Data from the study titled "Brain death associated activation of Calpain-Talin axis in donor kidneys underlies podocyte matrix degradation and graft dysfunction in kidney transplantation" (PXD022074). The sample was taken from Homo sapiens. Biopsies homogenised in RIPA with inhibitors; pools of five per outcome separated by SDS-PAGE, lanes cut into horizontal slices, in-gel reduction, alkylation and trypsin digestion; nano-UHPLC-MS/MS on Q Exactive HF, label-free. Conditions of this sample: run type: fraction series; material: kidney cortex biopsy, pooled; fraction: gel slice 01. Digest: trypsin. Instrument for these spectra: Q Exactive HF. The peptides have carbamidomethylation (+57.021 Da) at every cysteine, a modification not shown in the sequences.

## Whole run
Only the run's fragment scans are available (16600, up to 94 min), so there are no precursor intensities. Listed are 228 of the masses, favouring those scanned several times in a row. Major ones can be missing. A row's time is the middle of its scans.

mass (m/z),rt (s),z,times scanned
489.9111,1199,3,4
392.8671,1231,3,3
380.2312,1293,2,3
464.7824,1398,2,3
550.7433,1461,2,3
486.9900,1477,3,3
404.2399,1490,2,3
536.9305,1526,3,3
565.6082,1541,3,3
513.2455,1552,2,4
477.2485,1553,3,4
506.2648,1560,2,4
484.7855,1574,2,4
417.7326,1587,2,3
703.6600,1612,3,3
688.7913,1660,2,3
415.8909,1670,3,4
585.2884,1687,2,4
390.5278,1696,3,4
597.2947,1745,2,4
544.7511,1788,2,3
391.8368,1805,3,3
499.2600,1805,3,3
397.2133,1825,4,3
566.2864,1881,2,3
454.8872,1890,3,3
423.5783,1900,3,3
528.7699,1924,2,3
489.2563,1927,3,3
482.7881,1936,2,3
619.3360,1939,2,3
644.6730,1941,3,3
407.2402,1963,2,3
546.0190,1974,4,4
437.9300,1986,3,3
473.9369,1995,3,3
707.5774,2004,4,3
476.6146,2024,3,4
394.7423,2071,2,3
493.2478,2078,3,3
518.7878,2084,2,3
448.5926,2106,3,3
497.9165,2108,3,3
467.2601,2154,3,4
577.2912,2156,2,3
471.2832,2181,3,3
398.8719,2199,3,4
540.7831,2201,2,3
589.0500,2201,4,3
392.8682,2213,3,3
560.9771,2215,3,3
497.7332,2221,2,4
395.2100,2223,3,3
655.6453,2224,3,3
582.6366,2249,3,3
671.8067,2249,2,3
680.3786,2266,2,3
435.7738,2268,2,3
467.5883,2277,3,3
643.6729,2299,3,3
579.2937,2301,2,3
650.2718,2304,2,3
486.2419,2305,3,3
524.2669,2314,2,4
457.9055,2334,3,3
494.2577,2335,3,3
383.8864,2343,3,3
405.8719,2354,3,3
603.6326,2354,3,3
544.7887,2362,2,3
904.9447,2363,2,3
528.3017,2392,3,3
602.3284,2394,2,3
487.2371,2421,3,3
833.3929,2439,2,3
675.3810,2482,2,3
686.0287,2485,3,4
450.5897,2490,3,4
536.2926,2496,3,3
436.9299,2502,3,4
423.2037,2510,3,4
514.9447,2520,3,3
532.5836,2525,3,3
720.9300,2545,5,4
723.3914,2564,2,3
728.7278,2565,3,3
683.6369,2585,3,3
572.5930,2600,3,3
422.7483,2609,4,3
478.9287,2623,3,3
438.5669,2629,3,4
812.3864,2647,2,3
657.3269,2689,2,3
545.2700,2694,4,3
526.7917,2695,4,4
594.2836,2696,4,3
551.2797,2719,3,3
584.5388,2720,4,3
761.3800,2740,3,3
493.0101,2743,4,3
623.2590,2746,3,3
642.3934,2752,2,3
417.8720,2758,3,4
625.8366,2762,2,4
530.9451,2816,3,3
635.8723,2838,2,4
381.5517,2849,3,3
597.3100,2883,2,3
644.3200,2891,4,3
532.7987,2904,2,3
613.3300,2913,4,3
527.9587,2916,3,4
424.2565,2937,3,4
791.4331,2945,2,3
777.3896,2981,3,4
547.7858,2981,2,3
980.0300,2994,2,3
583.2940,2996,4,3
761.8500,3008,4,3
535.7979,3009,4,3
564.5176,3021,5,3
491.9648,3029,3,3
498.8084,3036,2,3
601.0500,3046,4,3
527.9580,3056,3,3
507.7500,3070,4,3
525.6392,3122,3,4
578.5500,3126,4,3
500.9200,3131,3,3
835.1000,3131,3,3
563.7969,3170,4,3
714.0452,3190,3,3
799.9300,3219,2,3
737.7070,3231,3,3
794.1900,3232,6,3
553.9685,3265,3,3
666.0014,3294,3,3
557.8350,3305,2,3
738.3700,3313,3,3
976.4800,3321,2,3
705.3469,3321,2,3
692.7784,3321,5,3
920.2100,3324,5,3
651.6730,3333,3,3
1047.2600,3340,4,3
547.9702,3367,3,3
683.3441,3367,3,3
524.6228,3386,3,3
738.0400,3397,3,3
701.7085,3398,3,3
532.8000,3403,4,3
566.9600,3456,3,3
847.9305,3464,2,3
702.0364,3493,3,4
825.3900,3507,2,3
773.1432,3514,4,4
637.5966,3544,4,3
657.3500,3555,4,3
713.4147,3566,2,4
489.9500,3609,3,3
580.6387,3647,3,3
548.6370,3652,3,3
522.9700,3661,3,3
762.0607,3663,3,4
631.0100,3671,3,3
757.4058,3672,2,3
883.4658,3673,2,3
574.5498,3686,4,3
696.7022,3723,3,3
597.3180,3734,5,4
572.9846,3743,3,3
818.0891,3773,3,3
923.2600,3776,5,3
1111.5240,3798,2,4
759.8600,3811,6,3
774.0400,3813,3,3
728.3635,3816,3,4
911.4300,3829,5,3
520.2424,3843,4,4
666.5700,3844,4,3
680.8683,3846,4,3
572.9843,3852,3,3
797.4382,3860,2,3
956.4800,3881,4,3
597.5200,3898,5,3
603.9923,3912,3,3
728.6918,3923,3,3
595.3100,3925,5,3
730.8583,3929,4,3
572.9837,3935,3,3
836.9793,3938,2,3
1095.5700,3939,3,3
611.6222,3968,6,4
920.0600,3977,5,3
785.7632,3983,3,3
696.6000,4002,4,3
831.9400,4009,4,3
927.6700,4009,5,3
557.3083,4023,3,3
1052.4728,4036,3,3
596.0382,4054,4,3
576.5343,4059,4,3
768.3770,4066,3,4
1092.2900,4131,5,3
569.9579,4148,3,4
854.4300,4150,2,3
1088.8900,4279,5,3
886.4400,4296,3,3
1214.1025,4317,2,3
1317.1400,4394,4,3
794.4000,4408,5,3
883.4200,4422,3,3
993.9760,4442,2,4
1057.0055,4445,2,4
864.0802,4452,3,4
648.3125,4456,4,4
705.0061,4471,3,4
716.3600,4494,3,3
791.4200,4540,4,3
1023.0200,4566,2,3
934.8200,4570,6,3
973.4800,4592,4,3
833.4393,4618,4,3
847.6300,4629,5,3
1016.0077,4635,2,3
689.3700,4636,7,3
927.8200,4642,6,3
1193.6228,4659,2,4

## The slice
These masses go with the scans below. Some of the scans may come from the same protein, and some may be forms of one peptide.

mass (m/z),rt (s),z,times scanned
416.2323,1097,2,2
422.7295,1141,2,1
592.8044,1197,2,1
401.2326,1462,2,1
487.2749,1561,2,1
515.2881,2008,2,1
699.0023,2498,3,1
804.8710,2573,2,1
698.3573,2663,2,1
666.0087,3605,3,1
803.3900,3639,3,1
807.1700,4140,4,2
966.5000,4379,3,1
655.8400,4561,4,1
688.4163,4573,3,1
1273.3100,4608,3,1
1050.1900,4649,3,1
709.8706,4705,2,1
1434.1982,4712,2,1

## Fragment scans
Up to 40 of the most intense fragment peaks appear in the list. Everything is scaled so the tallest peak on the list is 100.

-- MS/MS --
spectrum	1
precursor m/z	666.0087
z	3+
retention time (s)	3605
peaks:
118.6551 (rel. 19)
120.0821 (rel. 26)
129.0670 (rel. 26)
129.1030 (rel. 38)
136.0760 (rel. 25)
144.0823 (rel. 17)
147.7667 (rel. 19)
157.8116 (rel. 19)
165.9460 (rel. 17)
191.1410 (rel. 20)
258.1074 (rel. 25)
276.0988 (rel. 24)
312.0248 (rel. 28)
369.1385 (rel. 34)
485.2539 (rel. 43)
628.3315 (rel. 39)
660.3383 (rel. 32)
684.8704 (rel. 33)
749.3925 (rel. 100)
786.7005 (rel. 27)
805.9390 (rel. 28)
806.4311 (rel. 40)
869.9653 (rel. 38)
Annotated peaks: 485.25 (y3 +FYR), 628.33 (y10²⁺), 684.87 (y11²⁺ +L), 749.39 (y12²⁺ +E), 805.94 (y13²⁺ +L), 869.97 (y14²⁺ +Q), 258.11 (b2 +QE), 369.14 (b3-NH3), 660.34 (parent-NH3³⁺), 120.08 (imm. F), 136.08 (imm. Y)
Peptide: QEQLELTLGRVEDFYR (fairly confident, 90%)
Protein: Microtubule-actin cross-linking factor 1, isoforms 1/2/3/4/5 (MACF1, Q9UPN3)

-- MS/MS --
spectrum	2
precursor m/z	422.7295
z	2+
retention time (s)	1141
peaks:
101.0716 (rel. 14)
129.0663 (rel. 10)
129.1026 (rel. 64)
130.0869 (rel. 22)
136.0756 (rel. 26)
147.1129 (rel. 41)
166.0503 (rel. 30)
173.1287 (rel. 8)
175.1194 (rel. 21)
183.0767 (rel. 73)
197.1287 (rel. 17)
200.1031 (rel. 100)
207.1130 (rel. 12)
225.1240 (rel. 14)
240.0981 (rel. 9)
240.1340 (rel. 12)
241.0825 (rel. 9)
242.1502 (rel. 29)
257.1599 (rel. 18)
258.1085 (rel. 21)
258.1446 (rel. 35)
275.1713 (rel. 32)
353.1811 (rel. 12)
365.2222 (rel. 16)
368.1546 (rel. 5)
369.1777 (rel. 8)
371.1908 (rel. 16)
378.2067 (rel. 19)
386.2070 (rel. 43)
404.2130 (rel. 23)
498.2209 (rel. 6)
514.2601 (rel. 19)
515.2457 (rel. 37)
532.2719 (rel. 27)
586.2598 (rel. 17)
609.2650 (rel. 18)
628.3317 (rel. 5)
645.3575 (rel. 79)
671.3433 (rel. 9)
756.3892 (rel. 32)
Annotated peaks: 147.11 (y1 +K), 275.17 (y2 +Q), 404.21 (y3 +E), 532.27 (y4 +Q), 645.36 (y5 +I), 200.10 (b2 +AQ), 129.10 (y1-H2O), 130.09 (y1-NH3), 257.16 (y2-H2O), 258.14 (y2-NH3), 386.21 (y3-H2O), 514.26 (y4-H2O), 515.25 (y4-NH3), 628.33 (y5-NH3), 756.39 (y6-NH3), 378.21 (y6-H2O²⁺), 183.08 (b2-NH3), 240.10 (int QE-H2O), 242.15 (int QI), 258.11 (int QE), 353.18 (int IQE-H2O), 371.19 (int IQE), 101.07 (imm. Q)
Peptide: AQIQEQK (confident, 98%)
Protein: Microtubule-actin cross-linking factor 1, isoforms 1/2/3/4/5 (MACF1, Q9UPN3) (or a close relative)

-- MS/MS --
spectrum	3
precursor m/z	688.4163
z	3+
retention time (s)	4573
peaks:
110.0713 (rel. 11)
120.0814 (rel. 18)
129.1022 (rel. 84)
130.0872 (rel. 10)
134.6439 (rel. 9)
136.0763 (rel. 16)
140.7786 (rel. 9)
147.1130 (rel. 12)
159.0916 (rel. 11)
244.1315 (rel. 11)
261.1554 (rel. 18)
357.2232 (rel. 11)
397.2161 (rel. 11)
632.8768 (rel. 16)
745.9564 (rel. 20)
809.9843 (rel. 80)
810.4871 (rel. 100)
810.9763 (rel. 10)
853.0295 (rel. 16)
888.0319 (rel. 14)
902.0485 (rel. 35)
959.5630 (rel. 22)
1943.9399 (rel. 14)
Annotated peaks: 147.11 (y1 +K), 261.16 (y2 +N), 357.22 (b3 +SLR), 632.88 (b11²⁺), 745.96 (b13²⁺ +LL), 809.98 (b14²⁺ +Q), 902.05 (b16²⁺ +IA), 129.10 (y1-H2O), 130.09 (y1-NH3), 244.13 (y2-NH3), 810.49 (b14²⁺ 13C)
Peptide: SLRPAVERLELLLQIANK (fairly confident, 90%)
Protein: Microtubule-actin cross-linking factor 1, isoforms 1/2/3/4/5 (MACF1, Q9UPN3)

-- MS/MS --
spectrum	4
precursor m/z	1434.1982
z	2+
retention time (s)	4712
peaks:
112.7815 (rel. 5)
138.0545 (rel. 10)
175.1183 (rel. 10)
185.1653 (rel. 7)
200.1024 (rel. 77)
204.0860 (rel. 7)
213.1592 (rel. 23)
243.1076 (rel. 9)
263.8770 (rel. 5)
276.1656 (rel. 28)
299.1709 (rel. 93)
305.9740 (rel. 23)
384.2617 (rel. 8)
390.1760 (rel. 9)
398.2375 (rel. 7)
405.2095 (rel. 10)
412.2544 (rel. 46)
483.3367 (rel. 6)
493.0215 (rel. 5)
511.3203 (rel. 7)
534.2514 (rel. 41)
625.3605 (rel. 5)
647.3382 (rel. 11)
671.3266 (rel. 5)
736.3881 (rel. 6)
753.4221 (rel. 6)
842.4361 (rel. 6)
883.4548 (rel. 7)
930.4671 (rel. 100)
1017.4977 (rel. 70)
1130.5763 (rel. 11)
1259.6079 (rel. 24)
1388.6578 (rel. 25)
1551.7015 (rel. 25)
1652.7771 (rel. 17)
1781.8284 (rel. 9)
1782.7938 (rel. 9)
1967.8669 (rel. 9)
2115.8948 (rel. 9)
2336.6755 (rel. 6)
Annotated peaks: 175.12 (y1 +R), 276.17 (y2 +T), 405.21 (y3 +E), 534.25 (y4 +E), 647.34 (y5 +I), 930.47 (y7 +PW), 1017.50 (y8 +S), 1130.58 (y9 +L), 1259.61 (y10 +E), 1388.66 (y11 +E), 1551.70 (y12 +Y), 1652.78 (y13 +T), 1781.83 (y14 +E), 1967.87 (y15 +W), 200.10 (b2 +AQ), 299.17 (b3 +V), 412.25 (b4 +L), 511.32 (b5 +V), 625.36 (b6 +N), 753.42 (b7 +Q), 736.39 (b7-NH3), 883.45 (b8-NH3), 384.26 (a4), 185.17 (int VL-CO), 213.16 (int VL), 243.11 (int NQ), 390.18 (int NQF)
Peptide: AQVLVNQFWETYEELSPWIEETR (confident, 99%)
Protein: Microtubule-actin cross-linking factor 1, isoforms 1/2/3/4/5 (MACF1, Q9UPN3)

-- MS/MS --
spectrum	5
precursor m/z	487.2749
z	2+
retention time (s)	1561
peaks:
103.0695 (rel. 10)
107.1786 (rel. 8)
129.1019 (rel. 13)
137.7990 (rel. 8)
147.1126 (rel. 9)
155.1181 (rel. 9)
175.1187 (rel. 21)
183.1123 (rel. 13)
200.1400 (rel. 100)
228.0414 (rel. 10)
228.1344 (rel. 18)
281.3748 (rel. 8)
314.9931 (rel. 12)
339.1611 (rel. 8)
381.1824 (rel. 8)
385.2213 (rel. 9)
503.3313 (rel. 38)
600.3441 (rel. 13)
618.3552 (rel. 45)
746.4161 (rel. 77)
Annotated peaks: 175.12 (y1 +R), 503.33 (y4 +SIK), 618.36 (y5 +D), 746.42 (y6 +Q), 228.13 (b2 +NL), 600.34 (y5-H2O), 200.14 (a2)
Peptide: NLQDSIKR (confident, 98%)
Protein: Microtubule-actin cross-linking factor 1, isoforms 1/2/3/4/5 (MACF1, Q9UPN3)

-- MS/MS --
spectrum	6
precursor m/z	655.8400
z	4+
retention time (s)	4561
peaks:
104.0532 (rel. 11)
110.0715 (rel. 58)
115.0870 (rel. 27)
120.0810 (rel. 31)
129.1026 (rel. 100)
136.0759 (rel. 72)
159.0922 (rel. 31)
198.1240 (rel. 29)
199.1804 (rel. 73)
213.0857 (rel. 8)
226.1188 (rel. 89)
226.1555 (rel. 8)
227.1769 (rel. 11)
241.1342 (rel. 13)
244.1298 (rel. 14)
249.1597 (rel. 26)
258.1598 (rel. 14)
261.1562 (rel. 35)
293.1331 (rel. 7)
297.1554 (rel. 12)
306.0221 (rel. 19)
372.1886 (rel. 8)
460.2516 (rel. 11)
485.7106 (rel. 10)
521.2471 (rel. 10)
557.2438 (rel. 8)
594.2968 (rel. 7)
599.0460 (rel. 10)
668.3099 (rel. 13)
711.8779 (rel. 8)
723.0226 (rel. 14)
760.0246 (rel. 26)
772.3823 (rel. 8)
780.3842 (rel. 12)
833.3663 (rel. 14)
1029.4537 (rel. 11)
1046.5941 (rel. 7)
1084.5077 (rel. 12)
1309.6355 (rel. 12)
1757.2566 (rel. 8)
Annotated peaks: 261.16 (y2 +NK), 521.25 (y4 +ME), 668.31 (y5 +F), 711.88 (y12²⁺), 723.02 (y18³⁺), 227.18 (b2 +LL), 129.10 (y1-H2O), 244.13 (y2-NH3), 372.19 (y3-H2O), 199.18 (a2), 297.16 (int PQA), 557.24 (int PQAEM), 104.05 (imm. M), 110.07 (imm. H), 120.08 (imm. F)
Peptide: LLPQAEMFEHLSGKLQQFMENK selected as M+2 (fairly confident, 85%)
Protein: Microtubule-actin cross-linking factor 1, isoforms 1/2/3/4/5 (MACF1, Q9UPN3)

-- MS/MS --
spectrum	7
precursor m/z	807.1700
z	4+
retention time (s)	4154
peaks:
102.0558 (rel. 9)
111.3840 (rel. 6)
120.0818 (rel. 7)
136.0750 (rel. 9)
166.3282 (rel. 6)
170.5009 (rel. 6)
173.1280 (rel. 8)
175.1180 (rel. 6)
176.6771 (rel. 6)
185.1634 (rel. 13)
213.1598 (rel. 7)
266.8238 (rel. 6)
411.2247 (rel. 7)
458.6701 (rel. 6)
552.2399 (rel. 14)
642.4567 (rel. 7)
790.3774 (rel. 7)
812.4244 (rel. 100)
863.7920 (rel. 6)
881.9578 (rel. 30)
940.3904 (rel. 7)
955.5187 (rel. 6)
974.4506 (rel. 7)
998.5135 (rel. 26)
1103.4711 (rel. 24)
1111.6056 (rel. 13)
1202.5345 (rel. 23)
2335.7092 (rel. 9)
Annotated peaks: 175.12 (y1 +R), 812.42 (y7), 998.51 (y9 +SV), 1111.61 (y10 +L), 955.52 (y18²⁺), 1103.47 (b10), 552.24 (b10²⁺), 1202.53 (b11 +V), 173.13 (a2), 185.16 (int VI-CO), 213.16 (int VI), 102.06 (imm. E), 136.08 (imm. Y)
Peptide: SLNQHSGSYEVIVAEGESLLLSVPPGEEKR selected as M+1 (fairly confident, 90%)
Protein: Microtubule-actin cross-linking factor 1, isoforms 1/2/3/4/5 (MACF1, Q9UPN3)

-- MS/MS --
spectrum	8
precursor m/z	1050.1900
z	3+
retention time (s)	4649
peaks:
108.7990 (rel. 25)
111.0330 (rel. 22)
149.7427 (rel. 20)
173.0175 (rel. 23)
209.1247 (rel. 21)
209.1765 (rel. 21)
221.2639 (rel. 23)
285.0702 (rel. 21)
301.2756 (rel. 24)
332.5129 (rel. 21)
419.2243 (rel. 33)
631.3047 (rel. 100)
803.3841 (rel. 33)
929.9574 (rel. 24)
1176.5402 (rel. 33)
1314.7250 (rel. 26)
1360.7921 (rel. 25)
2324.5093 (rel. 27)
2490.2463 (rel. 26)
Annotated peaks: 419.22 (y4), 631.30 (y6 +PD), 803.38 (y8 +TA), 1176.54 (y11 +MEI), 929.96 (b17²⁺)
Peptide: GTLVEEINCKGTSLENLIMEITAPDSQGK selected as M+1 (tentative, 55%)
Protein: Microtubule-actin cross-linking factor 1, isoforms 1/2/3/4/5 (MACF1, Q9UPN3), if the peptide is right

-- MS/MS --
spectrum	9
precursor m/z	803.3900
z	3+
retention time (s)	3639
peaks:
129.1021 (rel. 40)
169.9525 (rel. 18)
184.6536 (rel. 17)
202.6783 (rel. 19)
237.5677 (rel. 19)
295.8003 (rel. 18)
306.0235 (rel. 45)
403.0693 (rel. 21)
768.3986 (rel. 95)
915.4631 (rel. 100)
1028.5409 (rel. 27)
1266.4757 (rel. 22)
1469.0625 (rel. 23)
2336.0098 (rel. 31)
Annotated peaks: 768.40 (y6), 915.46 (y7 +F), 1028.54 (y8 +I)
Peptide: EYSKAPEDSSGDLIFPSYFVR selected as M+1 (tentative, 60%)
Protein: Intermembrane lipid transfer protein VPS13D (VPS13D, Q5THJ4), if the peptide is right

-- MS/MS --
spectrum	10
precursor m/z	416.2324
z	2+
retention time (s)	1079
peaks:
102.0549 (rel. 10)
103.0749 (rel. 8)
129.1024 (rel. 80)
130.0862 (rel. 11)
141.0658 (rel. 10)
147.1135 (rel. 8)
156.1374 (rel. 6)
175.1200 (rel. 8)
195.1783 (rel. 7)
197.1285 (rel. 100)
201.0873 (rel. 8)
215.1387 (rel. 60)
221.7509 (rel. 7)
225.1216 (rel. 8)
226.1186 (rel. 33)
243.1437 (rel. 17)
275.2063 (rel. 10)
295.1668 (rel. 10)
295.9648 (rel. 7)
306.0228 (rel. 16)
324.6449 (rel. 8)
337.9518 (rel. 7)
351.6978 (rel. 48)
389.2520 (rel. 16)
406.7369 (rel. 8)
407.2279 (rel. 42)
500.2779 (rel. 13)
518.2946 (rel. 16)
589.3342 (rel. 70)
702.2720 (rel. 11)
Annotated peaks: 147.11 (y1 +K), 275.21 (y2 +K), 389.25 (y3 +N), 518.29 (y4 +E), 589.33 (y5 +A), 295.17 (y5²⁺), 129.10 (y1-H2O), 130.09 (y1-NH3), 500.28 (y4-H2O), 225.12 (b2-H2O), 102.05 (a1), 215.14 (a2), 407.23 (parent-H2O²⁺), 201.09 (int AE), 243.14 (int NK)
Peptide: ELAENKK (fairly confident, 90%)
Protein: Microtubule-actin cross-linking factor 1, isoforms 1/2/3/4/5 (MACF1, Q9UPN3)

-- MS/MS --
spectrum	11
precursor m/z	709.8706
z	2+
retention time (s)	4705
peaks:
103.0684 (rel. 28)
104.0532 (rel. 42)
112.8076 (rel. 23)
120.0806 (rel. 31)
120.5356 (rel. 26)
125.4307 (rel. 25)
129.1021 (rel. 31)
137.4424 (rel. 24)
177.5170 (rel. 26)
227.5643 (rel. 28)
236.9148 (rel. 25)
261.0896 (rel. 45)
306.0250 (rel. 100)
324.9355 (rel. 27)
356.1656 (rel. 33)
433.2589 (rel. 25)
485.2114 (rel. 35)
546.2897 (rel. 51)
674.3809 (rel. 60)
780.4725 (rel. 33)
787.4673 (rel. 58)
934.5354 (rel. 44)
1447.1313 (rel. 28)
Annotated peaks: 546.29 (y4), 674.38 (y5 +K), 787.47 (y6 +L), 934.54 (y7 +F), 356.17 (b3 +(-17.03)-QIM), 485.21 (b4 +E), 261.09 (int ME), 104.05 (imm. M), 120.08 (imm. F)
Peptide: (-17.03)-QIMEFLKELER (confident, 99%)
Protein: Intermembrane lipid transfer protein VPS13D (VPS13D, Q5THJ4)

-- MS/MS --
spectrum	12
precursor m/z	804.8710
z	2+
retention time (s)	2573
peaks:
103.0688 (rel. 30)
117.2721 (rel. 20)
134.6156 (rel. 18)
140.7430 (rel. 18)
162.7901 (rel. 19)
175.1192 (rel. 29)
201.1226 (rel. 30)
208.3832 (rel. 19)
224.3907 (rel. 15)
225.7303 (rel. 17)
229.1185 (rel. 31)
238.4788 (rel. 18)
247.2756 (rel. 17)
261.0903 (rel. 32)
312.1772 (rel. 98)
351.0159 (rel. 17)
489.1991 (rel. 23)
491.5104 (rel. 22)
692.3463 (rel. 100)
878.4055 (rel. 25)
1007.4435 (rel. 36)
Annotated peaks: 175.12 (y1 +R), 312.18 (y2 +H), 692.35 (y6), 878.41 (y8 +GE), 1007.44 (y9 +E), 229.12 (b2 +DI), 489.20 (b4 +ME), 201.12 (a2), 261.09 (int ME)
Peptide: DIMEIEGEPAPDHR (confident, 99%)
Protein: Microtubule-actin cross-linking factor 1, isoforms 1/2/3/4/5 (MACF1, Q9UPN3)

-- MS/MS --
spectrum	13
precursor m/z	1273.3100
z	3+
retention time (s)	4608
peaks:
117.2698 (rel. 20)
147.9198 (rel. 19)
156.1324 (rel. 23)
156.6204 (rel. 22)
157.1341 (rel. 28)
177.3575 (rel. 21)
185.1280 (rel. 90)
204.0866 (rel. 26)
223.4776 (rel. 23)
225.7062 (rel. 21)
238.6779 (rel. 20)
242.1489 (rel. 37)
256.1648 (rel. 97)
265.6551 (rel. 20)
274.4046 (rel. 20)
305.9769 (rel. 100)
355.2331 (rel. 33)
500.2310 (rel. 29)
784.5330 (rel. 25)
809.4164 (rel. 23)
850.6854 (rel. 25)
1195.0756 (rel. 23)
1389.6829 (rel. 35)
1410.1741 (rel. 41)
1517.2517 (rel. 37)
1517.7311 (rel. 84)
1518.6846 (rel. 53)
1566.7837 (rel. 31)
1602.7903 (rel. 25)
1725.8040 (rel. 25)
Annotated peaks: 1389.68 (y12), 1195.08 (y20²⁺), 1517.25 (y26²⁺), 1566.78 (y27²⁺ +V), 185.13 (b2 +AL), 256.16 (b3 +A), 157.13 (a2)
Peptide: ALALDEAVSQSTQITEFHDKIEPMLETLENLSSR selected as M+2 (doubtful, 35%); alternatively ALALDEAVSQSTQ(+0.98)ITEFHDKIEPMLETLENLSSR selected as M+1 (doubtful, 15%)
Protein: Microtubule-actin cross-linking factor 1, isoforms 1/2/3/4/5 (MACF1, Q9UPN3), if the peptide is right

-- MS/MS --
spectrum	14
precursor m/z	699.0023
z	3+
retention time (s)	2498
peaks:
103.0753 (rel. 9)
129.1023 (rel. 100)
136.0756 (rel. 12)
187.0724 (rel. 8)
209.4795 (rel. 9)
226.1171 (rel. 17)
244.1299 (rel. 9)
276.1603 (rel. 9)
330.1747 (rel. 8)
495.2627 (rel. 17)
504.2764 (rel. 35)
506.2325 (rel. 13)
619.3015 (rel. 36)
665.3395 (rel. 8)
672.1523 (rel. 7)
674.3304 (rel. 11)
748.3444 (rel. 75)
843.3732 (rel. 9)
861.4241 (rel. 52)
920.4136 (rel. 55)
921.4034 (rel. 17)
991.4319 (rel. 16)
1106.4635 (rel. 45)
Annotated peaks: 276.16 (y2 +TR), 504.28 (y4 +EV), 619.30 (y5 +D), 748.34 (y6 +E), 861.42 (y7 +I), 495.26 (y8²⁺ +K), 187.07 (b2 +DA), 506.23 (b4 +YR), 920.41 (b8), 991.43 (b9 +A), 1106.46 (b10 +D), 674.33 (b12²⁺ +KI), 244.13 (y4-NH3²⁺), 136.08 (imm. Y)
Peptide: DAYRPTTDADKIEDEVTR (confident, 99%)
Protein: Microtubule-actin cross-linking factor 1, isoforms 1/2/3/4/5 (MACF1, Q9UPN3)

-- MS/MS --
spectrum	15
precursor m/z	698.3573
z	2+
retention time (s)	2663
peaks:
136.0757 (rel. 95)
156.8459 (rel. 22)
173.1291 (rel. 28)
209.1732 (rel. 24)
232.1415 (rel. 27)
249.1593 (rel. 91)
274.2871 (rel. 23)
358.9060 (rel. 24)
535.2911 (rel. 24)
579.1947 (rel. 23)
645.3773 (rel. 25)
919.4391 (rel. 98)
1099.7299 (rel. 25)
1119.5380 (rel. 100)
Annotated peaks: 232.14 (y2 +GR), 645.38 (y6), 919.44 (y8 +NC), 1119.54 (y10 +SL), 249.16 (a2), 136.08 (imm. Y)
Peptide: LYSLNCTQLAGR (fairly confident, 90%)
Protein: Intermembrane lipid transfer protein VPS13D (VPS13D, Q5THJ4)

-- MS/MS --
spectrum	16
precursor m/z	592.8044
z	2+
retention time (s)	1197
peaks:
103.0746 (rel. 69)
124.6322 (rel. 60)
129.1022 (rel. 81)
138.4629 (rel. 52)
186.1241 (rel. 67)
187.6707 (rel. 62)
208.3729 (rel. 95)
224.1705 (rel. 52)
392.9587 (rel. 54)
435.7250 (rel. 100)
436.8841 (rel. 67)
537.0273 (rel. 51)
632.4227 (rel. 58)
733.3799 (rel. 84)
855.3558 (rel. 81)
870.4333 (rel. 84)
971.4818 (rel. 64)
Annotated peaks: 733.38 (y8), 870.43 (y9 +H), 435.73 (y9²⁺), 971.48 (y10 +T), 129.10 (y1-H2O), 186.12 (a2)
Peptide: NVTHGVSNSAAK (fairly confident, 90%)
Protein: Intermembrane lipid transfer protein VPS13D (VPS13D, Q5THJ4)

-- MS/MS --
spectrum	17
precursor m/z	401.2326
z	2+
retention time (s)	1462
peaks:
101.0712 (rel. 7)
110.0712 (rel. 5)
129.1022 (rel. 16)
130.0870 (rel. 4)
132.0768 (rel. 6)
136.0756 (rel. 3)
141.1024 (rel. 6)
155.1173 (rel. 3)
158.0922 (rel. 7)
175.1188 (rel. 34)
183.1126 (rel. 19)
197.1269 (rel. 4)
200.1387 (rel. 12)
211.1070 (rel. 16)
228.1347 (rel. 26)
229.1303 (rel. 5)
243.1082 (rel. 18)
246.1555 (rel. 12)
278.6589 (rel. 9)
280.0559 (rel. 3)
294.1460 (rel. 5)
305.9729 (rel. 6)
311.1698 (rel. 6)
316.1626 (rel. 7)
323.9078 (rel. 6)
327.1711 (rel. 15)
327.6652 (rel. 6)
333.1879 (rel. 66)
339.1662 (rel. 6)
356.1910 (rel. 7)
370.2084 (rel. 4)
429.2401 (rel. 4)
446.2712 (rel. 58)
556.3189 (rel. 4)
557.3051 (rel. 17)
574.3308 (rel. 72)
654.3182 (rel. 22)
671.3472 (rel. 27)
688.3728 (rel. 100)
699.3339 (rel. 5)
Annotated peaks: 175.12 (y1 +R), 246.16 (y2 +A), 333.19 (y3 +S), 446.27 (y4 +L), 574.33 (y5 +Q), 688.37 (y6 +N), 228.13 (b2 +IN), 356.19 (b3 +Q), 158.09 (y1-NH3), 229.13 (y2-NH3), 316.16 (y3-NH3), 557.31 (y5-NH3), 671.35 (y6-NH3), 211.11 (b2-NH3), 339.17 (b3-NH3), 200.14 (a2), 243.11 (int NQ), 101.07 (imm. Q)
Peptide: INQLSAR (confident, 99%)
Protein: Microtubule-actin cross-linking factor 1, isoforms 1/2/3/4/5 (MACF1, Q9UPN3)

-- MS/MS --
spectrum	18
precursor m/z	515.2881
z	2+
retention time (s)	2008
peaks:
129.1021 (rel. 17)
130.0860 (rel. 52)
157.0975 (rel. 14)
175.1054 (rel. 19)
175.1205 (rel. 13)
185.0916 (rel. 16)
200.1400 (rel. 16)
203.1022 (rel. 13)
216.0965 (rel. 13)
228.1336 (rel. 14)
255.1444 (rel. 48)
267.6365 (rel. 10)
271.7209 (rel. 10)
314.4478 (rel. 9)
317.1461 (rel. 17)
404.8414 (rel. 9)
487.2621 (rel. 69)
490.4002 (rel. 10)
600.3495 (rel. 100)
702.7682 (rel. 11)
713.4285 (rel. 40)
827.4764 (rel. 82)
Annotated peaks: no assignments
Peptide: no reliable match

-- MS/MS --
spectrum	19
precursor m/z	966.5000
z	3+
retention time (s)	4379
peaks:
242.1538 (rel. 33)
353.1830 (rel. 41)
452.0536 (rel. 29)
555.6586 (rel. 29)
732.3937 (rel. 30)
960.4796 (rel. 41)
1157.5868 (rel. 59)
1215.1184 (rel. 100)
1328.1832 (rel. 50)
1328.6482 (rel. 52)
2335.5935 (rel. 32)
Annotated peaks: 1157.59 (y18²⁺), 1215.12 (y19²⁺ +D), 1328.65 (y21²⁺ +QV), 242.15 (b2 +QL), 353.18 (b3-NH3), 960.48 (parent-H2O³⁺)
Peptide: QLQVDLQILRDEN(+0.98)YYQLEELAFR (tentative, 45%); alternatively QLQVDLQ(+0.98)ILRDENYYQLEELAFR (doubtful, 5%); alternatively QLQVDLQILRDENYYQ(+0.98)LEELAFR (doubtful, 5%)
Protein: Microtubule-actin cross-linking factor 1, isoforms 1/2/3/4/5 (MACF1, Q9UPN3), if the peptide is right

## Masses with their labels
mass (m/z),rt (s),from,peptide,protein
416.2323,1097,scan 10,ELAENKK,MACF1
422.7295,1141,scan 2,AQIQEQK,MACF1 (or a close relative)
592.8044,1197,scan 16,NVTHGVSNSAAK,VPS13D
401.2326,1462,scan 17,INQLSAR,MACF1
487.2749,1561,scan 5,NLQDSIKR,MACF1
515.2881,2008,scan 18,no label,-
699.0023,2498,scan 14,DAYRPTTDADKIEDEVTR,MACF1
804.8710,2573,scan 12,DIMEIEGEPAPDHR,MACF1
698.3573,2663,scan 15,LYSLNCTQLAGR,VPS13D
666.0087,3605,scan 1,QEQLELTLGRVEDFYR,MACF1
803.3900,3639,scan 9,EYSKAPEDSSGDLIFPSYFVR selected as M+1 (uncertain),"VPS13D, if the peptide is right"
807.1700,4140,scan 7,SLNQHSGSYEVIVAEGESLLLSVPPGEEKR selected as M+1,MACF1
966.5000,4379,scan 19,QLQVDLQILRDEN(+0.98)YYQLEELAFR (only a guess),"MACF1, if the peptide is right"
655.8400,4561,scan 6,LLPQAEMFEHLSGKLQQFMENK selected as M+2,MACF1
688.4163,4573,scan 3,SLRPAVERLELLLQIANK,MACF1
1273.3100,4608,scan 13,ALALDEAVSQSTQITEFHDKIEPMLETLENLSSR selected as M+2 (only a guess),"MACF1, if the peptide is right"
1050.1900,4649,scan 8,GTLVEEINCKGTSLENLIMEITAPDSQGK selected as M+1 (uncertain),"MACF1, if the peptide is right"
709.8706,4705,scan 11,(-17.03)-QIMEFLKELER,VPS13D
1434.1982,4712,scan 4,AQVLVNQFWETYEELSPWIEETR,MACF1

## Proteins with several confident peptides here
- Scans 1, 2, 3, 4, 5, 6, 7, 10, 12, 14 and 17: 11 peptides of Microtubule-actin cross-linking factor 1, isoforms 1/2/3/4/5 (MACF1, Q9UPN3). These scans cover residues 418-435, 804-811, 3744-3750, 4067-4080, 4219-4240, 4847-4876, 5225-5240, 5382-5388, 5778-5800, 6989-6995 and 7111-7128 of its 7388 residues. 1 of the peptides could also come from a close relative. Scans 8, 13 and 19 may belong here too.
- Scans 11, 15 and 16: 3 peptides of Intermembrane lipid transfer protein VPS13D (VPS13D, Q5THJ4). These scans cover residues 285-295, 1431-1442 and 4100-4111 of its 4388 residues. Scan 9 may belong here too.